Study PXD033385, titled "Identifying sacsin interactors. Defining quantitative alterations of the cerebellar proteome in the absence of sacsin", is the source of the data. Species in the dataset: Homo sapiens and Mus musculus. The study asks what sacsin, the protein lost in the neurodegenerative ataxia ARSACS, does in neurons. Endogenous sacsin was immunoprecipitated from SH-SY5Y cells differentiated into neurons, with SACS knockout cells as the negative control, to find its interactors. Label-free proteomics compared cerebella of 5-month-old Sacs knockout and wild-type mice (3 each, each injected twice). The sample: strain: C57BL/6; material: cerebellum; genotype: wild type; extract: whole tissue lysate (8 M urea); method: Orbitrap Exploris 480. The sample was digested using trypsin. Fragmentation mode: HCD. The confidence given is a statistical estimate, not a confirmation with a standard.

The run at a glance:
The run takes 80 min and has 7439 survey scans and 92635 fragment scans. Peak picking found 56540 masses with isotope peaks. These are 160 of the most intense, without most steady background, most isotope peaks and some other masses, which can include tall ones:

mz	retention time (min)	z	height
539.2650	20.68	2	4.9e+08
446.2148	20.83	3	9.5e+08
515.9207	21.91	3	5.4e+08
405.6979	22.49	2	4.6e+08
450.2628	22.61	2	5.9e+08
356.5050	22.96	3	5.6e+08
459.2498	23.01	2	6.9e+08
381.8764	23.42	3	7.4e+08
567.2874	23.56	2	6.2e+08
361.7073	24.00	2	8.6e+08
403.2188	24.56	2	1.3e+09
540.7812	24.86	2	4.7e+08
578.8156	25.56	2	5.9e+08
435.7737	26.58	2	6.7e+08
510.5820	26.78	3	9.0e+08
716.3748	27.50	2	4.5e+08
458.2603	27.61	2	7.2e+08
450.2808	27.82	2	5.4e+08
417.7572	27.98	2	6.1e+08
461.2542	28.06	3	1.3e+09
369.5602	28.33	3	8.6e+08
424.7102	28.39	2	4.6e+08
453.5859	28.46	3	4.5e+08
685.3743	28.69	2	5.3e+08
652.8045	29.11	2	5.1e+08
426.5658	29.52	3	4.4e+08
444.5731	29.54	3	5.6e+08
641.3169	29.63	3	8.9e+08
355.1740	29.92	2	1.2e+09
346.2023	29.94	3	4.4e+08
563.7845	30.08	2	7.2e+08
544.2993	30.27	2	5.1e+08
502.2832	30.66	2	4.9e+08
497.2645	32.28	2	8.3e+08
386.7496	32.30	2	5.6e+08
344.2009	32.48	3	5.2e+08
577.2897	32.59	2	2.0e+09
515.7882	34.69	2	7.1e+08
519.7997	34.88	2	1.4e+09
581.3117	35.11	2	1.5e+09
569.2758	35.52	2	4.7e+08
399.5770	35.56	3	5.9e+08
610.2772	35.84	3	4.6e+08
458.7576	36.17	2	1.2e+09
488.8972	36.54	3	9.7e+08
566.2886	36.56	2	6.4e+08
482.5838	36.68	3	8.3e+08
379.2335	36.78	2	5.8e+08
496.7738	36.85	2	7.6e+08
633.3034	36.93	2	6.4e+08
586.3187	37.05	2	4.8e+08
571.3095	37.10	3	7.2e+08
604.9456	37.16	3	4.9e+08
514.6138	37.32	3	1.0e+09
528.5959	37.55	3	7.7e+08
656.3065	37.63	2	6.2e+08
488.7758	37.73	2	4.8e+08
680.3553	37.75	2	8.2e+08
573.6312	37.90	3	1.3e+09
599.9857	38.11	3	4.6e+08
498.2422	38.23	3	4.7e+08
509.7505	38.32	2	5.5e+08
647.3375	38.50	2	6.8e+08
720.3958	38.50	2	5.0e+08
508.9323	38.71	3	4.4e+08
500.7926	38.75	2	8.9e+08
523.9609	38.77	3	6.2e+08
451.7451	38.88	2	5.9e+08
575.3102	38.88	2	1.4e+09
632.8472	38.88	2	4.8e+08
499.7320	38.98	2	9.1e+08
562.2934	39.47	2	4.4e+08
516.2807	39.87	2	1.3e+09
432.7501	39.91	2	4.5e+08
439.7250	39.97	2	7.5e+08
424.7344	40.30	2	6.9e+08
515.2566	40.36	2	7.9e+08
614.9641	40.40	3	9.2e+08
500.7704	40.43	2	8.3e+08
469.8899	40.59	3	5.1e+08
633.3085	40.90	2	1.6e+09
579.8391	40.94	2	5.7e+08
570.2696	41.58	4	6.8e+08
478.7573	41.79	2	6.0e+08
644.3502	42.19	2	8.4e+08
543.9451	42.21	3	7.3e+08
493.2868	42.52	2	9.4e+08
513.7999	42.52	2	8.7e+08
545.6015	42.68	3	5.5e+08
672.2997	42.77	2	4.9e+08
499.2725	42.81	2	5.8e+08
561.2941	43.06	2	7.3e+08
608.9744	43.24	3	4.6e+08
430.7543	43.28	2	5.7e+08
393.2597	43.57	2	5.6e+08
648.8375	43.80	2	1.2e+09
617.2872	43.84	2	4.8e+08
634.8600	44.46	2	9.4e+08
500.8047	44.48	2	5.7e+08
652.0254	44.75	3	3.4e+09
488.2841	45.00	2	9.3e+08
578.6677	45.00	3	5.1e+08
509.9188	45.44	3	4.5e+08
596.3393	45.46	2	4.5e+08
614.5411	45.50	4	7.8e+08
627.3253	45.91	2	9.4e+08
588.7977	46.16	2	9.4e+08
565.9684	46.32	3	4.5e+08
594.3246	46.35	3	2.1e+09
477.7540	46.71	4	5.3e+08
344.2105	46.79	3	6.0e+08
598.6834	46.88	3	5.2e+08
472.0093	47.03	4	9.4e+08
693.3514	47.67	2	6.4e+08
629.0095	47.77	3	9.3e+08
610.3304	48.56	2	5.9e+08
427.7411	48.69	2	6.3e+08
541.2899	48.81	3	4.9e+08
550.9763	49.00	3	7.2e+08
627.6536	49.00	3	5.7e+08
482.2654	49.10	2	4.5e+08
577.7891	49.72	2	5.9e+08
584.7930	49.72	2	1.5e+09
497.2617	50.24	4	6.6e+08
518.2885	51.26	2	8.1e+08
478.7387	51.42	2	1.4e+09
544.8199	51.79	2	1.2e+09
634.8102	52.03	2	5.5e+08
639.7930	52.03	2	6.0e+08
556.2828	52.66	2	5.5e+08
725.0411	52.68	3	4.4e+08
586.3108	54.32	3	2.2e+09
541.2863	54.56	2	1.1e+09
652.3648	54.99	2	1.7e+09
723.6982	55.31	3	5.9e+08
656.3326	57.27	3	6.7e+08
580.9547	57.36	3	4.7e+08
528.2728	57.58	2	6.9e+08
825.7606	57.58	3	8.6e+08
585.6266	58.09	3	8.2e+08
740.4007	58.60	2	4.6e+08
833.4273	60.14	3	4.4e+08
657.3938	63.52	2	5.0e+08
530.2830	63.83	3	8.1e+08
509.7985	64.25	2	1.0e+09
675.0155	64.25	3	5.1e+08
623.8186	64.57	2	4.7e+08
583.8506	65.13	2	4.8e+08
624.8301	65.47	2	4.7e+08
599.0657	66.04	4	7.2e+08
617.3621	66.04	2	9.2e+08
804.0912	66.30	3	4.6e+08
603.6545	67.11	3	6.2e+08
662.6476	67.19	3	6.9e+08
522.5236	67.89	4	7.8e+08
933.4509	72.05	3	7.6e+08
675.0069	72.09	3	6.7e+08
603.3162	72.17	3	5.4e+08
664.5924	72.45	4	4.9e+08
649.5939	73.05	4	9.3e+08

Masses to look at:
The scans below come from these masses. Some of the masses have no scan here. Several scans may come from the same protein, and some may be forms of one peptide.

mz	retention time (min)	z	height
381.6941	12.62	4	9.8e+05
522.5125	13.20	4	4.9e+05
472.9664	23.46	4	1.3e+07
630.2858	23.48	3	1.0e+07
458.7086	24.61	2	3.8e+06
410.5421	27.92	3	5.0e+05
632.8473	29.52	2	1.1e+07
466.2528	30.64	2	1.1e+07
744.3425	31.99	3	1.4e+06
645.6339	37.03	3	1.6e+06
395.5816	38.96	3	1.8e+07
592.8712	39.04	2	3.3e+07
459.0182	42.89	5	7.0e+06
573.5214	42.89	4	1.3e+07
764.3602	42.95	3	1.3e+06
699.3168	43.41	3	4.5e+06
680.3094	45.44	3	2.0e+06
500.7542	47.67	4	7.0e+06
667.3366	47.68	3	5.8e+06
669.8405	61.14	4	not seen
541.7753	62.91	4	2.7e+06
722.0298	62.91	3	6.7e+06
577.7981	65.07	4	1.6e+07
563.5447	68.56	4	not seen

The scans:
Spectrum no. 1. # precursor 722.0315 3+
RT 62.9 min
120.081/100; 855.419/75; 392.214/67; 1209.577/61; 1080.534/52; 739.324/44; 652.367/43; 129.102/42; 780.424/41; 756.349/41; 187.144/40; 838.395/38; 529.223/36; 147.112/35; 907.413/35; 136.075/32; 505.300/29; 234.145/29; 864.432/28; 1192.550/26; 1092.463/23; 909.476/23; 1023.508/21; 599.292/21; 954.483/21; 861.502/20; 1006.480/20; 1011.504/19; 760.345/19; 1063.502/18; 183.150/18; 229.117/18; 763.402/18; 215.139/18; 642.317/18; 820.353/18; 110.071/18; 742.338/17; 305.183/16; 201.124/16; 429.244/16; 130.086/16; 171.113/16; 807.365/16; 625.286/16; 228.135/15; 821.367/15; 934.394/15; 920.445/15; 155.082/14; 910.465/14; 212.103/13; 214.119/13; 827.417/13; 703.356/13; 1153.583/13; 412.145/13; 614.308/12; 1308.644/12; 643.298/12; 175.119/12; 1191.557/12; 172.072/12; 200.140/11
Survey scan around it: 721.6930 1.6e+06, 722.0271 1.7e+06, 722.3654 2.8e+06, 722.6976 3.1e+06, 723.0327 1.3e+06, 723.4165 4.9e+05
Fragment assignments: 147.112 = y1, 1153.583 = y8, 599.292 = b6, 864.432 = b9, 1011.504 = b10, 129.102 = y1-H2O, 130.086 = y1-NH3, 642.317 = y9-NH3++, 110.071 = immonium H, 120.081 = immonium F, 136.075 = immonium Y
Proposed sequence: RANGEAPPAFPYWYFLHK
Confidence: about even
Not ruled out: none close
Further peaks fit a co-eluting peptide: LGEDNINVVEGNEQFISASK [z=3] - 171.113 = b2, 234.145 = y2, 305.183 = y3, 392.214 = y4, 505.300 = y5, 529.223 = b5, 652.367 = y6, 756.349 = b7, 780.424 = y7, 855.419 = b8, 954.483 = b9, 1023.508 = y9, 1080.534 = y10, 1209.577 = y11, 1308.644 = y12

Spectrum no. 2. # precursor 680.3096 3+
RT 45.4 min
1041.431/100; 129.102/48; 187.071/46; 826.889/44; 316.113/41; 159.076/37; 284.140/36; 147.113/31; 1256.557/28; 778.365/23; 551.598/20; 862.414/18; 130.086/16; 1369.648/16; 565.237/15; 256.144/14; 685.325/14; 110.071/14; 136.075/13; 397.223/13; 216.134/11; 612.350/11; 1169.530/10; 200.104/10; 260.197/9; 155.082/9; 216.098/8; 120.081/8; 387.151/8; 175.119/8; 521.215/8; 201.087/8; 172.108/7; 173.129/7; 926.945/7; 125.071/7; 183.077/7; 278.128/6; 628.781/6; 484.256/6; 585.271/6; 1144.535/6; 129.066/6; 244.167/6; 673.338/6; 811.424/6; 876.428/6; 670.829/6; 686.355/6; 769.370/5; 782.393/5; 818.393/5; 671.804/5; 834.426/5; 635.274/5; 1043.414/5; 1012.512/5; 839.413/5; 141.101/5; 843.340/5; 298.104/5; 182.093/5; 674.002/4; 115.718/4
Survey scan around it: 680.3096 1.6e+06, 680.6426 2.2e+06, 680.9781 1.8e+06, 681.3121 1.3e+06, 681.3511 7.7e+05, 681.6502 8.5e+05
Fragment assignments: 175.119 = y1, 278.128 = y2, 565.237 = y5, 843.340 = y7, 1041.431 = y9, 521.215 = y9++, 1169.530 = y10, 585.271 = y10++, 1256.557 = y11, 628.781 = y11++, 1369.648 = y12, 685.325 = y12++, 778.365 = y13++, 826.889 = y14++, 862.414 = y15++, 187.071 = b2, 316.113 = b3, 387.151 = b4, 298.104 = b3-H2O, 159.076 = a2, 183.077 = int(AE-H2O), 201.087 = int(AE), 216.134 = int(SK), 256.144 = int(PW-CO), 284.140 = int(PW), 397.223 = int(PWL), 484.256 = int(PWLS), 612.350 = int(PWLSK), 136.075 = immonium Y
Proposed sequence: DAEAPWLSKPTYDSAECR
Confidence: almost certain
Not ruled out: none close

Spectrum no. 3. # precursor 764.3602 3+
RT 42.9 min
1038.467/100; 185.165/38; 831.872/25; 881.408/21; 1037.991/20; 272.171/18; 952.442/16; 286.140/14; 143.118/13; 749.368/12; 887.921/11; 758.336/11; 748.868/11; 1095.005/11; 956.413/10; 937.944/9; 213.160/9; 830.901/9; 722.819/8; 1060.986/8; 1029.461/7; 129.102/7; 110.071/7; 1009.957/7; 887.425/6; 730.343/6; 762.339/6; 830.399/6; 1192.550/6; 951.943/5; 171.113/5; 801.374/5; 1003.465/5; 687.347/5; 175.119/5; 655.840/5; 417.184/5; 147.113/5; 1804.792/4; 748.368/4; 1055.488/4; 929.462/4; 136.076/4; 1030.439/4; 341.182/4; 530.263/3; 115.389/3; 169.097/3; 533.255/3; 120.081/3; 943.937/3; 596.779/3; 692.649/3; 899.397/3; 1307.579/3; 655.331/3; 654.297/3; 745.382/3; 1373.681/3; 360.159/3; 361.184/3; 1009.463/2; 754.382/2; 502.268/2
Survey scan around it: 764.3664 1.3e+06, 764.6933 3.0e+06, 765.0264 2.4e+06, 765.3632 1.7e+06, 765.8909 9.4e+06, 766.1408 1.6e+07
Fragment assignments: 175.119 = y1, 361.184 = y3, 762.339 = y7, 899.397 = y8, 956.413 = y9, 1055.488 = y10, 1192.550 = y11, 596.779 = y11++, 1307.579 = y12, 654.297 = y12++, 722.819 = y13++, 758.336 = y14++, 831.872 = y15++, 881.408 = y16++, 937.944 = y17++, 1003.465 = y18++, 1060.986 = y19++, 171.113 = b2, 286.140 = b3, 417.184 = b4, 530.263 = b5, 1038.467 = y10-NH3, 143.118 = a2, 502.268 = a5, 185.165 = int(LV-CO), 213.160 = int(LV), 360.159 = int(LDM), 110.071 = immonium H, 120.081 = immonium F
Proposed sequence: GLDMLVFAHDHVGHGQSEGER
Confidence: almost certain
Not ruled out: none close

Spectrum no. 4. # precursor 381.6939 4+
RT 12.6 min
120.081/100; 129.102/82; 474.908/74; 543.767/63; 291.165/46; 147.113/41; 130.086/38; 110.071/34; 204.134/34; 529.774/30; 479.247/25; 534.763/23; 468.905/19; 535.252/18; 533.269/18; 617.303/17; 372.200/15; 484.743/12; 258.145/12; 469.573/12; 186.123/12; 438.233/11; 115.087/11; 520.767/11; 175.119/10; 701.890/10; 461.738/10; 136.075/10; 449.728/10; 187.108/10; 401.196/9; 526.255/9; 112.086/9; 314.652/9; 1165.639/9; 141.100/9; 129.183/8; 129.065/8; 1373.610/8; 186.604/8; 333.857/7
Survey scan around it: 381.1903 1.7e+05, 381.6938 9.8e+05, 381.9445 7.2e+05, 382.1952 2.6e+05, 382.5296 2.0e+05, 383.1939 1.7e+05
Fragment assignments: 147.113 = y1, 204.134 = y2, 291.165 = y3, 438.233 = y4, 484.743 = y9++, 533.269 = y10++, 474.908 = y13+++, 372.200 = b3, 186.604 = b3++, 479.247 = b9++, 543.767 = b10++, 617.303 = b11++, 129.102 = y1-H2O, 130.086 = y1-NH3, 186.123 = y2-H2O, 187.108 = y2-NH3, 534.763 = b10-H2O++, 535.252 = b10-NH3++, 112.086 = immonium R-NH3, 120.081 = immonium F
Proposed sequence: TNRSPTRGSEFSGK
Confidence: almost certain
Not ruled out: none close

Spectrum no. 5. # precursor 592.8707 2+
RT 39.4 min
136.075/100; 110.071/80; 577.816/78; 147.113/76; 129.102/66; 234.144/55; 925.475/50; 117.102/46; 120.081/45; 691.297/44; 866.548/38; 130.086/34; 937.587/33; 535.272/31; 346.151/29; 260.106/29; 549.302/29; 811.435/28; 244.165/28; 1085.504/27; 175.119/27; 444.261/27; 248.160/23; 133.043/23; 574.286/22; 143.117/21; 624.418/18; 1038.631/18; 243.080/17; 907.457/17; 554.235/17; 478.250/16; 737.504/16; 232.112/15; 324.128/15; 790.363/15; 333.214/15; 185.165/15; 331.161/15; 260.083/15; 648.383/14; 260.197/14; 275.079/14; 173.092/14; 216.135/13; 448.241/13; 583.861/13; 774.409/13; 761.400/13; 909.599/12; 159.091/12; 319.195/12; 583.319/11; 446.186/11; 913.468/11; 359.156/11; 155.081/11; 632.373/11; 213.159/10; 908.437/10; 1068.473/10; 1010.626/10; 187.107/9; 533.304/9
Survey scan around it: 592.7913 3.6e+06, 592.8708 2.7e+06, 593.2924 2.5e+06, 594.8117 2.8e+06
Fragment assignments: 147.113 = y1, 248.160 = y2, 319.195 = y3, 448.241 = y4, 624.418 = b5, 737.504 = b6, 866.548 = b7, 937.587 = b8, 1038.631 = b9, 129.102 = y1-H2O, 130.086 = y1-NH3, 1010.626 = y9-H2O, 583.861 = p-H2O++
Proposed sequence: RLLLQLEATK
Confidence: almost certain
Not ruled out: none close

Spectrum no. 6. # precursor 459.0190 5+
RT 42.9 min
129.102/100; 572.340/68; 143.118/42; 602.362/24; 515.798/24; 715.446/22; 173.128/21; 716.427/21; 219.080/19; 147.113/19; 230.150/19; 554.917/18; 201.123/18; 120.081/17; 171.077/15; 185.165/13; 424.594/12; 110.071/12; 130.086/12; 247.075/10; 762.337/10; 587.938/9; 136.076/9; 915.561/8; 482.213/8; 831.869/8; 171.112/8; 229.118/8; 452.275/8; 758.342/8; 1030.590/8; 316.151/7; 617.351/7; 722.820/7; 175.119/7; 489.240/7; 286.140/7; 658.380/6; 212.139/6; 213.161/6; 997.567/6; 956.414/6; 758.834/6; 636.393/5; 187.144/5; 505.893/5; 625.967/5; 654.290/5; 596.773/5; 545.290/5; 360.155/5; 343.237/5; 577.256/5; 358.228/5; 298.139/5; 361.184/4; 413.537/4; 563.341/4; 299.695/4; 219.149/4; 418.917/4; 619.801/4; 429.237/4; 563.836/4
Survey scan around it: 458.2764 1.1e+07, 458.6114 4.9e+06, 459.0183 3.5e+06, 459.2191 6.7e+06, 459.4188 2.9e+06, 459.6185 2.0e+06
The same neutral mass as scan 3, in a different charge state and at about the same time. Shared peaks include that scan's y3, y7, y9, y11++, y12++, y13++, y14++ and y15++.
Fragment assignments: 175.119 = y1, 361.184 = y3, 577.256 = y5, 762.337 = y7, 956.414 = y9, 596.773 = y11++, 654.290 = y12++, 722.820 = y13++, 482.213 = y13+++, 758.342 = y14++, 505.893 = y14+++, 831.869 = y15++, 554.917 = y15+++, 587.938 = y16+++, 171.112 = b2, 286.140 = b3, 143.118 = a2, 360.155 = int(LDM), 110.071 = immonium H, 120.081 = immonium F
Proposed sequence: GLDMLVFAHDHVGHGQSEGER
Confidence: almost certain
Not ruled out: none close

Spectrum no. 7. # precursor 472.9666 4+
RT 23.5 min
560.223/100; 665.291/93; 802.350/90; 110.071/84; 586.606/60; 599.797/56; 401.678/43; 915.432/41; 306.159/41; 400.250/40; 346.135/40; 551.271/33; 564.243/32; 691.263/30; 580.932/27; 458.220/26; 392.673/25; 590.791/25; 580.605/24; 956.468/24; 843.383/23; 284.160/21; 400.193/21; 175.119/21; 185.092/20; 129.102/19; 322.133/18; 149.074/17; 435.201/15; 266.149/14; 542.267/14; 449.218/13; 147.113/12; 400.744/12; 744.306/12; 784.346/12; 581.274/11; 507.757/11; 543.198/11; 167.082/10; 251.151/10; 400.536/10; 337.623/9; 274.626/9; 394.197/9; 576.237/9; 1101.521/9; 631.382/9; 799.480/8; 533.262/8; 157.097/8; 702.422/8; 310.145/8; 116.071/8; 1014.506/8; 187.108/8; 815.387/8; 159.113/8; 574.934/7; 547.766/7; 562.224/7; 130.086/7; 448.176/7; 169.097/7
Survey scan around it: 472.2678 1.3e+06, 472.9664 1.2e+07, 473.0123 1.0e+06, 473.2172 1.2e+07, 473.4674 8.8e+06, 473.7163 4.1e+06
Fragment assignments: 175.119 = y1, 306.159 = y2, 435.201 = y3, 564.243 = y4, 665.291 = y5, 802.350 = y6, 401.678 = y6++, 915.432 = y7, 458.220 = y7++, 1014.506 = y8, 507.757 = y8++, 551.271 = y9++, 599.797 = y10++, 533.262 = y13+++, 586.606 = y14+++, 448.176 = b3, 576.237 = b4, 691.263 = b5, 346.135 = b5++, 784.346 = y6-H2O, 392.673 = y6-H2O++, 449.218 = y7-H2O++, 542.267 = y9-H2O++, 590.791 = y10-H2O++, 337.623 = b5-NH3++, 157.097 = int(PS-CO), 159.113 = int(SV-CO), 167.082 = int(PS-H2O), 169.097 = int(SV-H2O), 185.092 = int(PS), 187.108 = int(SV), 251.151 = int(LH), 266.149 = int(PSV-H2O), 284.160 = int(PSV), 400.193 = int(RQD), 560.223 = int(C[+57.0215]RQD), 110.071 = immonium H
Proposed sequence: MC[+57.0215]RQDPSVLHTEEMR
Confidence: almost certain
Not ruled out: none close

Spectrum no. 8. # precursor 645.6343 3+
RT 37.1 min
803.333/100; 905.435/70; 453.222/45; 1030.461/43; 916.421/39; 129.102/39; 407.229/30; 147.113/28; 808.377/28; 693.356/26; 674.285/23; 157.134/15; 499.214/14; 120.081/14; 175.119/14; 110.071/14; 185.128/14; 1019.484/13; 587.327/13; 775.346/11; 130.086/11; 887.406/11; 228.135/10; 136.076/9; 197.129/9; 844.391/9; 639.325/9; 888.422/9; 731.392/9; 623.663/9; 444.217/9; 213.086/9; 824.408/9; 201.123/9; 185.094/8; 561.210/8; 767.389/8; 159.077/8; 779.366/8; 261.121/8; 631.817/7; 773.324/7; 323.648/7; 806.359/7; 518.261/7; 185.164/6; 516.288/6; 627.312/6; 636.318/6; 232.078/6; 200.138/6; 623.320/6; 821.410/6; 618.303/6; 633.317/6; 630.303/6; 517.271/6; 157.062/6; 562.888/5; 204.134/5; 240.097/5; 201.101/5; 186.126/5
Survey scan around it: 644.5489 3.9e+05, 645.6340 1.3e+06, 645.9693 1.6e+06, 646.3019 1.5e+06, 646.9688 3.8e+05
Fragment assignments: 147.113 = y1, 407.229 = y3, 693.356 = y6, 808.377 = y7, 905.435 = y8, 453.222 = y8++, 1019.484 = y9, 561.210 = b5, 674.285 = b6, 803.333 = b7, 916.421 = b8, 1030.461 = b9, 129.102 = y1-H2O, 130.086 = y1-NH3, 518.261 = y4-NH3, 444.217 = y8-H2O++, 888.422 = a8, 157.134 = int(AI-CO), 159.077 = int(SA), 185.094 = int(PD-CO), 185.128 = int(AI), 200.138 = int(IN-CO), 213.086 = int(PD), 228.135 = int(IN), 261.121 = int(PY), 499.214 = int(PDSAQ), 136.076 = immonium Y
Proposed sequence: DCDRAIEINPDSAQPYK
Confidence: almost certain
Not ruled out: none close

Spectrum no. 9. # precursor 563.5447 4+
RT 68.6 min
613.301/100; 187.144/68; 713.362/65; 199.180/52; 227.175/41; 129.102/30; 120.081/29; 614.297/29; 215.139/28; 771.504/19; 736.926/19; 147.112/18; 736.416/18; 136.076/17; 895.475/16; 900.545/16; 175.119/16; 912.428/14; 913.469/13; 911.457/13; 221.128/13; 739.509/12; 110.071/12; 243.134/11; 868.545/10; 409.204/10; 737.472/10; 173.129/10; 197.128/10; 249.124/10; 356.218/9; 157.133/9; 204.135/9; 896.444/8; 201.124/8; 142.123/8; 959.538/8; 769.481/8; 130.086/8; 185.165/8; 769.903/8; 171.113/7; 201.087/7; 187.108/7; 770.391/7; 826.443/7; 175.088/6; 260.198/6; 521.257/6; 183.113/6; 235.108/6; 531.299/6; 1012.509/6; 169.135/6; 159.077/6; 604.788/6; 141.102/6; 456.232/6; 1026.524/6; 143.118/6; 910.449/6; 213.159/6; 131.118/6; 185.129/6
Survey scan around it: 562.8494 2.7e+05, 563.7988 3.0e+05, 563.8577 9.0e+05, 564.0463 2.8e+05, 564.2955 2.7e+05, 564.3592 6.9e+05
Fragment assignments: 175.119 = y1, 531.299 = y4, 521.257 = y8++, 613.301 = y10++, 409.204 = y10+++, 769.903 = y13++, 614.297 = b6, 713.362 = b7, 826.443 = b8, 913.469 = b9, 896.444 = b17++, 604.788 = y10-NH3++, 895.475 = b9-H2O, 120.081 = immonium F
Proposed sequence: KPVADCVISIPSFFTDAERR
Confidence: highly likely
Not ruled out: none close

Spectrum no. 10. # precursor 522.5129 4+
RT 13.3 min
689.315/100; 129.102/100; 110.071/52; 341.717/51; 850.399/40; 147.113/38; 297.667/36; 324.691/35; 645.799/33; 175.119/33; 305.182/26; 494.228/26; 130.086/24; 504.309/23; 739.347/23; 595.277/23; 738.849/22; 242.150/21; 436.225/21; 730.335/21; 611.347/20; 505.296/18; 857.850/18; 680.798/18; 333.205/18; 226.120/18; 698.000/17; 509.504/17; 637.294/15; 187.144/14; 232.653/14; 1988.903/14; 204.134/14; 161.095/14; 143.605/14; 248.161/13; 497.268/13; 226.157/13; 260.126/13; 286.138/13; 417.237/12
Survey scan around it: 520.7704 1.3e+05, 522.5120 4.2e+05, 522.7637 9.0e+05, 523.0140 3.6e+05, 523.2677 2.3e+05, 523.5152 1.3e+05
Fragment assignments: 147.113 = y1, 248.161 = y2, 305.182 = y3, 436.225 = y4, 494.228 = y8++, 595.277 = y10++, 645.799 = y11++, 689.315 = y12++, 738.849 = y13++, 129.102 = b2++, 242.150 = b4++, 611.347 = b5, 130.086 = y1-NH3, 680.798 = y12-NH3++, 730.335 = y13-NH3++, 297.667 = b5-NH3++, 226.120 = int(PQ), 110.071 = immonium H, 739.347 = y13++ isotope
Proposed sequence: KKEPQVSTTTHYNHMGTK
Confidence: almost certain
Not ruled out: none close

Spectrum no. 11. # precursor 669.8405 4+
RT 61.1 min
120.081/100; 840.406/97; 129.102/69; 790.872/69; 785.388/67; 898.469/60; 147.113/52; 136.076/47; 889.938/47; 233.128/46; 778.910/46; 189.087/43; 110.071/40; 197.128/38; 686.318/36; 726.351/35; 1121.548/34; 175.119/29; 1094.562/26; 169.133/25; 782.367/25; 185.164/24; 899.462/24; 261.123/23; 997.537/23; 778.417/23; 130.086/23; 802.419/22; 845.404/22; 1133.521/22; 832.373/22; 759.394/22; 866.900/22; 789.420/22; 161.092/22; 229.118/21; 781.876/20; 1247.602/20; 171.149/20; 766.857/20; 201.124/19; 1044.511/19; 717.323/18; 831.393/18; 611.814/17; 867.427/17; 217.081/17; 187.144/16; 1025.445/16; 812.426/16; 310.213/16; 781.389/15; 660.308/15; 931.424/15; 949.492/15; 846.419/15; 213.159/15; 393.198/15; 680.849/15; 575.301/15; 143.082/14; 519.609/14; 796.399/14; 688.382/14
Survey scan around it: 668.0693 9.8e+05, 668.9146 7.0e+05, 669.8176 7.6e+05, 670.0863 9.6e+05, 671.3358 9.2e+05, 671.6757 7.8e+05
Fragment assignments: 147.113 = y1, 1094.562 = y9, 611.814 = y10++, 726.351 = y12++, 790.872 = y13++, 840.406 = y14++, 889.938 = y15++, 686.318 = b6, 785.388 = b7, 393.198 = b7++, 898.469 = b8, 997.537 = b9, 129.102 = y1-H2O, 130.086 = y1-NH3, 261.123 = y2-NH3, 831.393 = y14-H2O++, 185.164 = int(VL-CO), 201.124 = int(EV-CO), 213.159 = int(VL), 229.118 = int(EV), 120.081 = immonium F
Proposed sequence: MAKPEEVLVVENDQGEVVREFMK
Confidence: highly likely
Not ruled out: none close

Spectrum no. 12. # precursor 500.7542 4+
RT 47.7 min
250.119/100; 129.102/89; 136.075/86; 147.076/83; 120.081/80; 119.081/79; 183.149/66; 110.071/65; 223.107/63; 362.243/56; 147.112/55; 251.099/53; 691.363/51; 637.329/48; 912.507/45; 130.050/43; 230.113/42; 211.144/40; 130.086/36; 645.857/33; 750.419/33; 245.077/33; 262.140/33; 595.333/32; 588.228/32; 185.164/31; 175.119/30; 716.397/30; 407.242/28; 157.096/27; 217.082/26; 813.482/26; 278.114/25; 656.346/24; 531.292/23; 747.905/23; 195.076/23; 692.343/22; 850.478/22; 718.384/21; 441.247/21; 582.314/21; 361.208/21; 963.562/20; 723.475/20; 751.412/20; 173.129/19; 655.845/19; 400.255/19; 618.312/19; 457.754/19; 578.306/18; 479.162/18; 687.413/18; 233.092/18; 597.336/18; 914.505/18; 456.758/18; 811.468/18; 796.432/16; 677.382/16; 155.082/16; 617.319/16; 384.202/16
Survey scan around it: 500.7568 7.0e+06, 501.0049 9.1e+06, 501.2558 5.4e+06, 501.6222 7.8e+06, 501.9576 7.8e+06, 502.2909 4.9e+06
Fragment assignments: 147.112 = y1, 262.140 = y2, 361.208 = y3, 597.336 = y5, 811.468 = y7, 582.314 = y10++, 655.845 = y11++, 691.363 = y12++, 747.905 = y13++, 796.432 = y14++, 531.292 = y14+++, 278.114 = b2, 129.102 = y1-H2O, 130.086 = y1-NH3, 250.119 = a2, 110.071 = immonium H, 120.081 = immonium F, 136.075 = immonium Y, 656.346 = y11++ isotope
Proposed sequence: NYMPLAFSQHTIHVVDK
Confidence: almost certain
Not ruled out: none close

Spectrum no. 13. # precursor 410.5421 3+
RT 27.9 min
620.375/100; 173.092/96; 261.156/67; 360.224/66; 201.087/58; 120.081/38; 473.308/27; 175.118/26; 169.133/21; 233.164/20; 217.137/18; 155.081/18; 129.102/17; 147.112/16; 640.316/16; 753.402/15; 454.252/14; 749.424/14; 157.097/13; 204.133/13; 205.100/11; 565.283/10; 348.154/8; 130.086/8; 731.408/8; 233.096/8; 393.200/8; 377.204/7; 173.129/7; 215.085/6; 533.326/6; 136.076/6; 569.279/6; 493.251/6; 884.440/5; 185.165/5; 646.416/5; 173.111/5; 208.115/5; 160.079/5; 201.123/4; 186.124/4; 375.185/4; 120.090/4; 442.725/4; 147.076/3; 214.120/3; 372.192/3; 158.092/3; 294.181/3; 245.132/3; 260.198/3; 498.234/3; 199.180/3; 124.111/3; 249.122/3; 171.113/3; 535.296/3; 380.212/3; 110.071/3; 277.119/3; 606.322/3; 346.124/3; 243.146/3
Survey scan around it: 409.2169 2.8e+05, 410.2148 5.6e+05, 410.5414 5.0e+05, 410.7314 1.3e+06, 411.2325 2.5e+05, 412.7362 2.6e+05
Fragment assignments: 175.118 = y1, 454.252 = y4, 569.279 = y5, 640.316 = y6, 753.402 = y7, 377.204 = y7++, 884.440 = y8, 442.725 = y8++, 493.251 = y9++, 245.132 = b2, 158.092 = y1-NH3, 217.137 = a2, 110.071 = immonium H
Proposed sequence: IMTMLADHAAR
Confidence: highly likely
Not ruled out: none close

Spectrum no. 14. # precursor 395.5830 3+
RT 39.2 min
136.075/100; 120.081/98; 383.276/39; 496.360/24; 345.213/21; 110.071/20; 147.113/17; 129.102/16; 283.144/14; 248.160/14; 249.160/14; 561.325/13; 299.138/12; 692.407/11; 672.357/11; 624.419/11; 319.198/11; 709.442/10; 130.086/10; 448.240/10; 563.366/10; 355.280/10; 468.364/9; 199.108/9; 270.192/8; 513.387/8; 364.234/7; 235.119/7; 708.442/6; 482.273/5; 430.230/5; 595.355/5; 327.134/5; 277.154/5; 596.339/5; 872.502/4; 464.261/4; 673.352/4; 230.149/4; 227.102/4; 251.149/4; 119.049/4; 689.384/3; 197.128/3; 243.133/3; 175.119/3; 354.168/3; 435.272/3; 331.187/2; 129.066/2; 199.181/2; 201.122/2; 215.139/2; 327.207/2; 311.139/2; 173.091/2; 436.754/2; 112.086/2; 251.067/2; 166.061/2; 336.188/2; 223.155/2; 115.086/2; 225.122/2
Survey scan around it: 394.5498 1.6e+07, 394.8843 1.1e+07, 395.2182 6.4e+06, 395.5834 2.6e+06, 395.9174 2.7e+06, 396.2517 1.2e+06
The same neutral mass as scan 5, in a different charge state and at about the same time. The peaks in common include scan 5's b5, y1, y2, y3 and y4.
Fragment assignments: 147.113 = y1, 248.160 = y2, 319.198 = y3, 448.240 = y4, 561.325 = y5, 689.384 = y6, 270.192 = b2, 383.276 = b3, 496.360 = b4, 624.419 = b5, 129.102 = y1-H2O, 130.086 = y1-NH3, 230.149 = y2-H2O, 430.230 = y4-H2O, 672.357 = y6-NH3, 336.188 = y6-H2O++, 355.280 = a3, 468.364 = a4, 112.086 = immonium R-NH3
Proposed sequence: RLLLQLEATK
Confidence: almost certain
Not ruled out: none close
Further peaks fit a co-eluting peptide: FYYLIHPTK [z=3] - 311.139 = b2, 345.213 = y3, 482.273 = y4, 595.355 = y5, 708.442 = y6

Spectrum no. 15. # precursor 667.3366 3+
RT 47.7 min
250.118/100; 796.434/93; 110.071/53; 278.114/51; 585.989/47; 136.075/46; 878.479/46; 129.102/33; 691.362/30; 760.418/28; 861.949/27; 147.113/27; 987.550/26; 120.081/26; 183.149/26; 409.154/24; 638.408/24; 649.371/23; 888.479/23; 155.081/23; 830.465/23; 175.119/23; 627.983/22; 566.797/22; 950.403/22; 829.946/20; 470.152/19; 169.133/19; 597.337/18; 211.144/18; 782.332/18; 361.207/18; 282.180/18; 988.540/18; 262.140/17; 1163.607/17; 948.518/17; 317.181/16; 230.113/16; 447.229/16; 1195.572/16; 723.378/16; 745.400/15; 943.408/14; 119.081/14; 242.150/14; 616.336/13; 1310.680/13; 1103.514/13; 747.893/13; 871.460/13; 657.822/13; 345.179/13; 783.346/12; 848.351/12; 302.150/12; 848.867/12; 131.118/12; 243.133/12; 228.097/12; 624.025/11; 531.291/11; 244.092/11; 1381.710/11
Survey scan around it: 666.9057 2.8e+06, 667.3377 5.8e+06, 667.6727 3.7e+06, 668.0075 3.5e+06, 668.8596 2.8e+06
The same neutral mass as scan 12, at another charge and at about the same time. The peaks in common include that scan's y1, y2, y3, y5, y12++, y13++, y14++ and y14+++.
Fragment assignments: 147.113 = y1, 262.140 = y2, 361.207 = y3, 597.337 = y5, 948.518 = y8, 1163.607 = y10, 1310.680 = y11, 1381.710 = y12, 691.362 = y12++, 747.893 = y13++, 796.434 = y14++, 531.291 = y14+++, 861.949 = y15++, 278.114 = b2, 409.154 = b3, 129.102 = y1-H2O, 250.118 = a2, 183.149 = int(PL-CO), 211.144 = int(PL), 282.180 = int(PLA), 110.071 = immonium H, 120.081 = immonium F, 136.075 = immonium Y
Proposed sequence: NYMPLAFSQHTIHVVDK
Confidence: almost certain
Not ruled out: none close

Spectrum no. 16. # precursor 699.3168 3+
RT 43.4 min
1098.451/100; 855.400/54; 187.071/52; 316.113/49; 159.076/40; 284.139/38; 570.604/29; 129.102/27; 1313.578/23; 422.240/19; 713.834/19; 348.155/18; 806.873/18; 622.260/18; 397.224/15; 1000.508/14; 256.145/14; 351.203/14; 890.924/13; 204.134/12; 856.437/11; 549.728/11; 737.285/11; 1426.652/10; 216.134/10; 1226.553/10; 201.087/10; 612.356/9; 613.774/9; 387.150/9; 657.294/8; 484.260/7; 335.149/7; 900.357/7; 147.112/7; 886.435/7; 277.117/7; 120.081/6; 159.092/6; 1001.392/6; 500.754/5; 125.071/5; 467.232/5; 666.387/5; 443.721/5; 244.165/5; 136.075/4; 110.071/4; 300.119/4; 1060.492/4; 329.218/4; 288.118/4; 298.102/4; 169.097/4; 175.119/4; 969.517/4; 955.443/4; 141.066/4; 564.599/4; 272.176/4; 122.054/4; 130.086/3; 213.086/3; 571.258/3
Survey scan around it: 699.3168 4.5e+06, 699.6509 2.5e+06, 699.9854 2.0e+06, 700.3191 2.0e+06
Against scan 2, this peptide measures about 57.02 Da heavier. Shared peaks include that scan's b2, b3, b4 and y1. Moved by the same mass, divided by the ion's charge: that scan's y2 to 335.149, y5 to 622.260, y7 to 900.357, y9 to 1098.451, y9++ to 549.728.
Fragment assignments: 175.119 = y1, 335.149 = y2, 622.260 = y5, 737.285 = y6, 900.357 = y7, 1001.392 = y8, 1098.451 = y9, 549.728 = y9++, 1226.553 = y10, 613.774 = y10++, 1313.578 = y11, 657.294 = y11++, 1426.652 = y12, 713.834 = y12++, 806.873 = y13++, 855.400 = y14++, 890.924 = y15++, 955.443 = y16++, 187.071 = b2, 316.113 = b3, 387.150 = b4, 298.102 = b3-H2O, 159.076 = a2, 288.118 = a3, 169.097 = int(AP), 201.087 = int(AE), 216.134 = int(SK), 256.145 = int(PW-CO), 284.139 = int(PW), 329.218 = int(LSK), 397.224 = int(PWL), 136.075 = immonium Y, 159.092 = immonium W
Proposed sequence: DAEAPWLSKPTYDSAEC[+57.0215]R
Confidence: almost certain
Not ruled out: none close

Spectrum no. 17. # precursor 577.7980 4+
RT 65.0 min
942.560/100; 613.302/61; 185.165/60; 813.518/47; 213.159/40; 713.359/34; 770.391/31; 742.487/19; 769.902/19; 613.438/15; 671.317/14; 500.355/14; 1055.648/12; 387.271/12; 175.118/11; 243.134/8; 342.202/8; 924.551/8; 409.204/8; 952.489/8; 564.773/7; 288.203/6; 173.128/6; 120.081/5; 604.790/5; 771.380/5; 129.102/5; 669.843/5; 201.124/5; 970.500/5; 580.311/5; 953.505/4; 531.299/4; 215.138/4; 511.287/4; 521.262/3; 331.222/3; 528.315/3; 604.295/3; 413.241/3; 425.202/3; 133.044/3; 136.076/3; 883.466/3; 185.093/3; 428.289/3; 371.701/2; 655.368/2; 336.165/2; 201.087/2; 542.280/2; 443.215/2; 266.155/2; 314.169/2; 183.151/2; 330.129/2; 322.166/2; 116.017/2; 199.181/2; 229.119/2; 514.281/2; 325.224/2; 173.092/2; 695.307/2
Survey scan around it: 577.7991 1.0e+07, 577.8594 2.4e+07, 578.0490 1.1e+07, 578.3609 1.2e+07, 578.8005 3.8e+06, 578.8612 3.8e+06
Against scan 9, this peptide measures about 57.01 Da heavier. Shared peaks include scan 9's y1, y4, y8++, y10++, y10+++ and y13++. Moved by the same mass: scan 9's b6 to 671.317, b7 to 770.391, b8 to 883.466, b9 to 970.500.
Fragment assignments: 175.118 = y1, 331.222 = y2, 531.299 = y4, 266.155 = y4++, 521.262 = y8++, 564.773 = y9++, 613.302 = y10++, 409.204 = y10+++, 669.843 = y11++, 713.359 = y12++, 769.902 = y13++, 325.224 = b3, 511.287 = b5, 671.317 = b6, 336.165 = b6++, 770.391 = b7, 883.466 = b8, 970.500 = b9, 604.295 = y10-H2O++, 604.790 = y10-NH3++, 952.489 = b9-H2O, 695.307 = int(PSFFTD), 120.081 = immonium F, 133.044 = immonium C(cam)
Proposed sequence: KPVADC[+57.0215]VISIPSFFTDAERR
Confidence: almost certain
Not ruled out: none close
Further peaks fit a co-eluting peptide: VLEAELLVLR [z=2] - 213.159 = b2, 288.203 = y2, 342.202 = b3, 387.271 = y3, 413.241 = b4, 500.355 = y4, 542.280 = b5, 613.438 = y5, 655.368 = b6, 742.487 = y6, 813.518 = y7, 942.560 = y8, 1055.648 = y9

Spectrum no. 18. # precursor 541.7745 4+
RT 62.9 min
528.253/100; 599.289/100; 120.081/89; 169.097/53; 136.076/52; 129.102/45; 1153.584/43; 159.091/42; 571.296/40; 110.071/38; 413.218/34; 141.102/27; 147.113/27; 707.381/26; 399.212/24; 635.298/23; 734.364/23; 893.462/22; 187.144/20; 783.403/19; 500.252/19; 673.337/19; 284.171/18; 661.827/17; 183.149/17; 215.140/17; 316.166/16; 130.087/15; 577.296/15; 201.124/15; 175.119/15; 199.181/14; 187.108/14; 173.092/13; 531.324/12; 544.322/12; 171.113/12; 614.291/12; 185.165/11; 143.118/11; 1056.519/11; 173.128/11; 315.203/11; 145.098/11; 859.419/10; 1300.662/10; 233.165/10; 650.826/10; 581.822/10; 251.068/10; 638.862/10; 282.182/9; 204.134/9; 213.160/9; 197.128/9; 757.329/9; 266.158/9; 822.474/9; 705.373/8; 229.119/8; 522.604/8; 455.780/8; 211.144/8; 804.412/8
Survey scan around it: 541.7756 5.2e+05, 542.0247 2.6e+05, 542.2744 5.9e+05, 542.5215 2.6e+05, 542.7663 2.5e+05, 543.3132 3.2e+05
Fragment assignments: 147.113 = y1, 284.171 = y2, 544.322 = y4, 707.381 = y5, 893.462 = y6, 1056.519 = y7, 1153.584 = y8, 577.296 = y8++, 1300.662 = y9, 650.826 = y9++, 783.403 = y12++, 522.604 = y12+++, 399.212 = b4, 528.253 = b5, 599.289 = b6, 673.337 = b17+++, 129.102 = y1-H2O, 130.087 = y1-NH3, 571.296 = a6, 141.102 = int(AP-CO), 169.097 = int(AP), 316.166 = int(PAF), 413.218 = int(PPAF), 110.071 = immonium H, 120.081 = immonium F, 136.076 = immonium Y, 159.091 = immonium W
Proposed sequence: RANGEAPPAFPYWYFLHK
Confidence: almost certain
Not ruled out: none close

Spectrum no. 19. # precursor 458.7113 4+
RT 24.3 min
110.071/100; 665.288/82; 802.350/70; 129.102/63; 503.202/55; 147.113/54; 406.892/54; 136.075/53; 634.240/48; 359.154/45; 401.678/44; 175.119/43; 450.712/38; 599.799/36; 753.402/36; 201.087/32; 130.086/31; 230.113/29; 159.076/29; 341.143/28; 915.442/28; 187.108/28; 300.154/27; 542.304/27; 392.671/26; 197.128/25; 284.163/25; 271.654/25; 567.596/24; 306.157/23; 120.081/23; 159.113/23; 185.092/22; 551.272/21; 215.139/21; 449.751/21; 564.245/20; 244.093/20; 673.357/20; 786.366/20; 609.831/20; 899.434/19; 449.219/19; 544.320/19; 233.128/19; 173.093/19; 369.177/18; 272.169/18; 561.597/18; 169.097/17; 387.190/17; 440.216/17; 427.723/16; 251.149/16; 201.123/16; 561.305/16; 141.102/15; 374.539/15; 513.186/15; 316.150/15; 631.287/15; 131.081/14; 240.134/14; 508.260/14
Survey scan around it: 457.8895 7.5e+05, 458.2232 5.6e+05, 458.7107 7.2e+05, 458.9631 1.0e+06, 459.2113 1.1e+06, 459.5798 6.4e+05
Compared with scan 7, the neutral mass is about 57.02 Da lighter. Recurring here: that scan's y2, y4, y5, y6, y6++, y7, y9++ and y10++. Shifted by that mass, divided by the ion's charge: that scan's b5 to 634.240, y14+++ to 567.596.
Fragment assignments: 175.119 = y1, 306.157 = y2, 564.245 = y4, 665.288 = y5, 802.350 = y6, 401.678 = y6++, 915.442 = y7, 551.272 = y9++, 599.799 = y10++, 567.596 = y14+++, 634.240 = b5, 392.671 = y6-H2O++, 449.219 = y7-H2O++, 341.143 = int(QDP), 503.202 = int(CRQD), 110.071 = immonium H
Proposed sequence: MCRQDPSVLHTEEMR
Confidence: almost certain
Not ruled out: none close

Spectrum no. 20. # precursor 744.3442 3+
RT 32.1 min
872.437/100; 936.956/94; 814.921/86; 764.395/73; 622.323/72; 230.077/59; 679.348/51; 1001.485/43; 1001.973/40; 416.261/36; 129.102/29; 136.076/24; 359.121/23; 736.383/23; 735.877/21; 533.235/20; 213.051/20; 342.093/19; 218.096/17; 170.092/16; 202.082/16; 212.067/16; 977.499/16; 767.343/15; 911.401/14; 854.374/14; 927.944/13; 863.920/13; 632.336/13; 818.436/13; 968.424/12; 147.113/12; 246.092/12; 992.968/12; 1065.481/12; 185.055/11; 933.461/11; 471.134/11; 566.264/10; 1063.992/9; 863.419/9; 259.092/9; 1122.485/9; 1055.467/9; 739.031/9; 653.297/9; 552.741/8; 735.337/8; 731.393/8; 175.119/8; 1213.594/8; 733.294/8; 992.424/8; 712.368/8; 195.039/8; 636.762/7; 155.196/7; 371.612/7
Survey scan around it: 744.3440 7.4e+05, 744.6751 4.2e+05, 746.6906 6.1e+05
Fragment assignments: 175.119 = y1, 416.261 = y3, 632.336 = y5, 818.436 = y7, 933.461 = y8, 622.323 = y11++, 679.348 = y12++, 735.877 = y13++, 764.395 = y14++, 814.921 = y15++, 872.437 = y16++, 936.956 = y17++, 1001.485 = y18++, 230.077 = b2, 359.121 = b3, 863.419 = y16-H2O++, 863.920 = y16-NH3++, 927.944 = y17-H2O++, 992.968 = y18-NH3++, 212.067 = b2-H2O, 213.051 = b2-NH3, 342.093 = b3-NH3, 471.134 = b4-NH3, 202.082 = a2, 259.092 = int(EE), 736.383 = y13++ isotope
Proposed sequence: DNEEDTGLNPGRDSVTN[+0.9840]QIR
Confidence: highly likely
Not ruled out: none close

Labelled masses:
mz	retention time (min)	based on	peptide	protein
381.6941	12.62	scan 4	TNRSPTRGSEFSGK	Ptprz1
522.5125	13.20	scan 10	KKEPQVSTTTHYNHMGTK	Ptprz1
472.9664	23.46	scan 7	MC[+57.0215]RQDPSVLHTEEMR	St13
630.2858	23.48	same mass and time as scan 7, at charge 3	MC[+57.0215]RQDPSVLHTEEMR	St13
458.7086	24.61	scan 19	MCRQDPSVLHTEEMR	St13
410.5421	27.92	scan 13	IMTMLADHAAR	Xpo1
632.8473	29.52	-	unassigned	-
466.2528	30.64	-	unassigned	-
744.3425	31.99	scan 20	DNEEDTGLNPGRDSVTN[+0.9840]QIR	Ptprz1
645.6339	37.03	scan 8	DCDRAIEINPDSAQPYK	St13 (or a close relative)
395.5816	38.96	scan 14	RLLLQLEATK	Dctn2
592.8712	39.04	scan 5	RLLLQLEATK	Dctn2
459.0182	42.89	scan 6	GLDMLVFAHDHVGHGQSEGER	Mgll
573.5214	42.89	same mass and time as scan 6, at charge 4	GLDMLVFAHDHVGHGQSEGER	Mgll
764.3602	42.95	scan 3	GLDMLVFAHDHVGHGQSEGER	Mgll
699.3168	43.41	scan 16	DAEAPWLSKPTYDSAEC[+57.0215]R	Eef1d (or a close relative)
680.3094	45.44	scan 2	DAEAPWLSKPTYDSAECR	Eef1d (or a close relative)
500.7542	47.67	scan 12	NYMPLAFSQHTIHVVDK	Dctn4
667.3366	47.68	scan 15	NYMPLAFSQHTIHVVDK	Dctn4
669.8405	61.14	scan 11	MAKPEEVLVVENDQGEVVREFMK	Xpo1
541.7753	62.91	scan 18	RANGEAPPAFPYWYFLHK	Eef1d (or a close relative)
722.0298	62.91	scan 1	RANGEAPPAFPYWYFLHK (uncertain)	Eef1d (or a close relative), if the peptide is right
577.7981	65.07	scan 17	KPVADC[+57.0215]VISIPSFFTDAERR	Hspa4l
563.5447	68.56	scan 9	KPVADCVISIPSFFTDAERR	Hspa4l

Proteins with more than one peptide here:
- Scans 2, 16 and 18: 2 peptides of Isoform 3 of Elongation factor 1-delta (Eef1d, P57776-3). These scans cover residues 306-341 of its 660 residues. Each could also come from a close relative. Scan 1 may belong here too.
- Scans 4, 10 and 20: 3 peptides of Receptor-type tyrosine-protein phosphatase zeta (Ptprz1, B9EKR1). These scans cover residues 436-473 and 479-492 of its 2312 residues.
- Scans 7, 8 and 19: 2 peptides of Hsc70-interacting protein (St13, Q99L47). These scans cover residues 15-29 and 169-185 of its 371 residues. 1 of the peptides could also come from a close relative.
- Scans 11 and 13: 2 peptides of Exportin-1 (Xpo1, Q6P5F9). These scans cover residues 4-14 and 424-446 of its 1071 residues.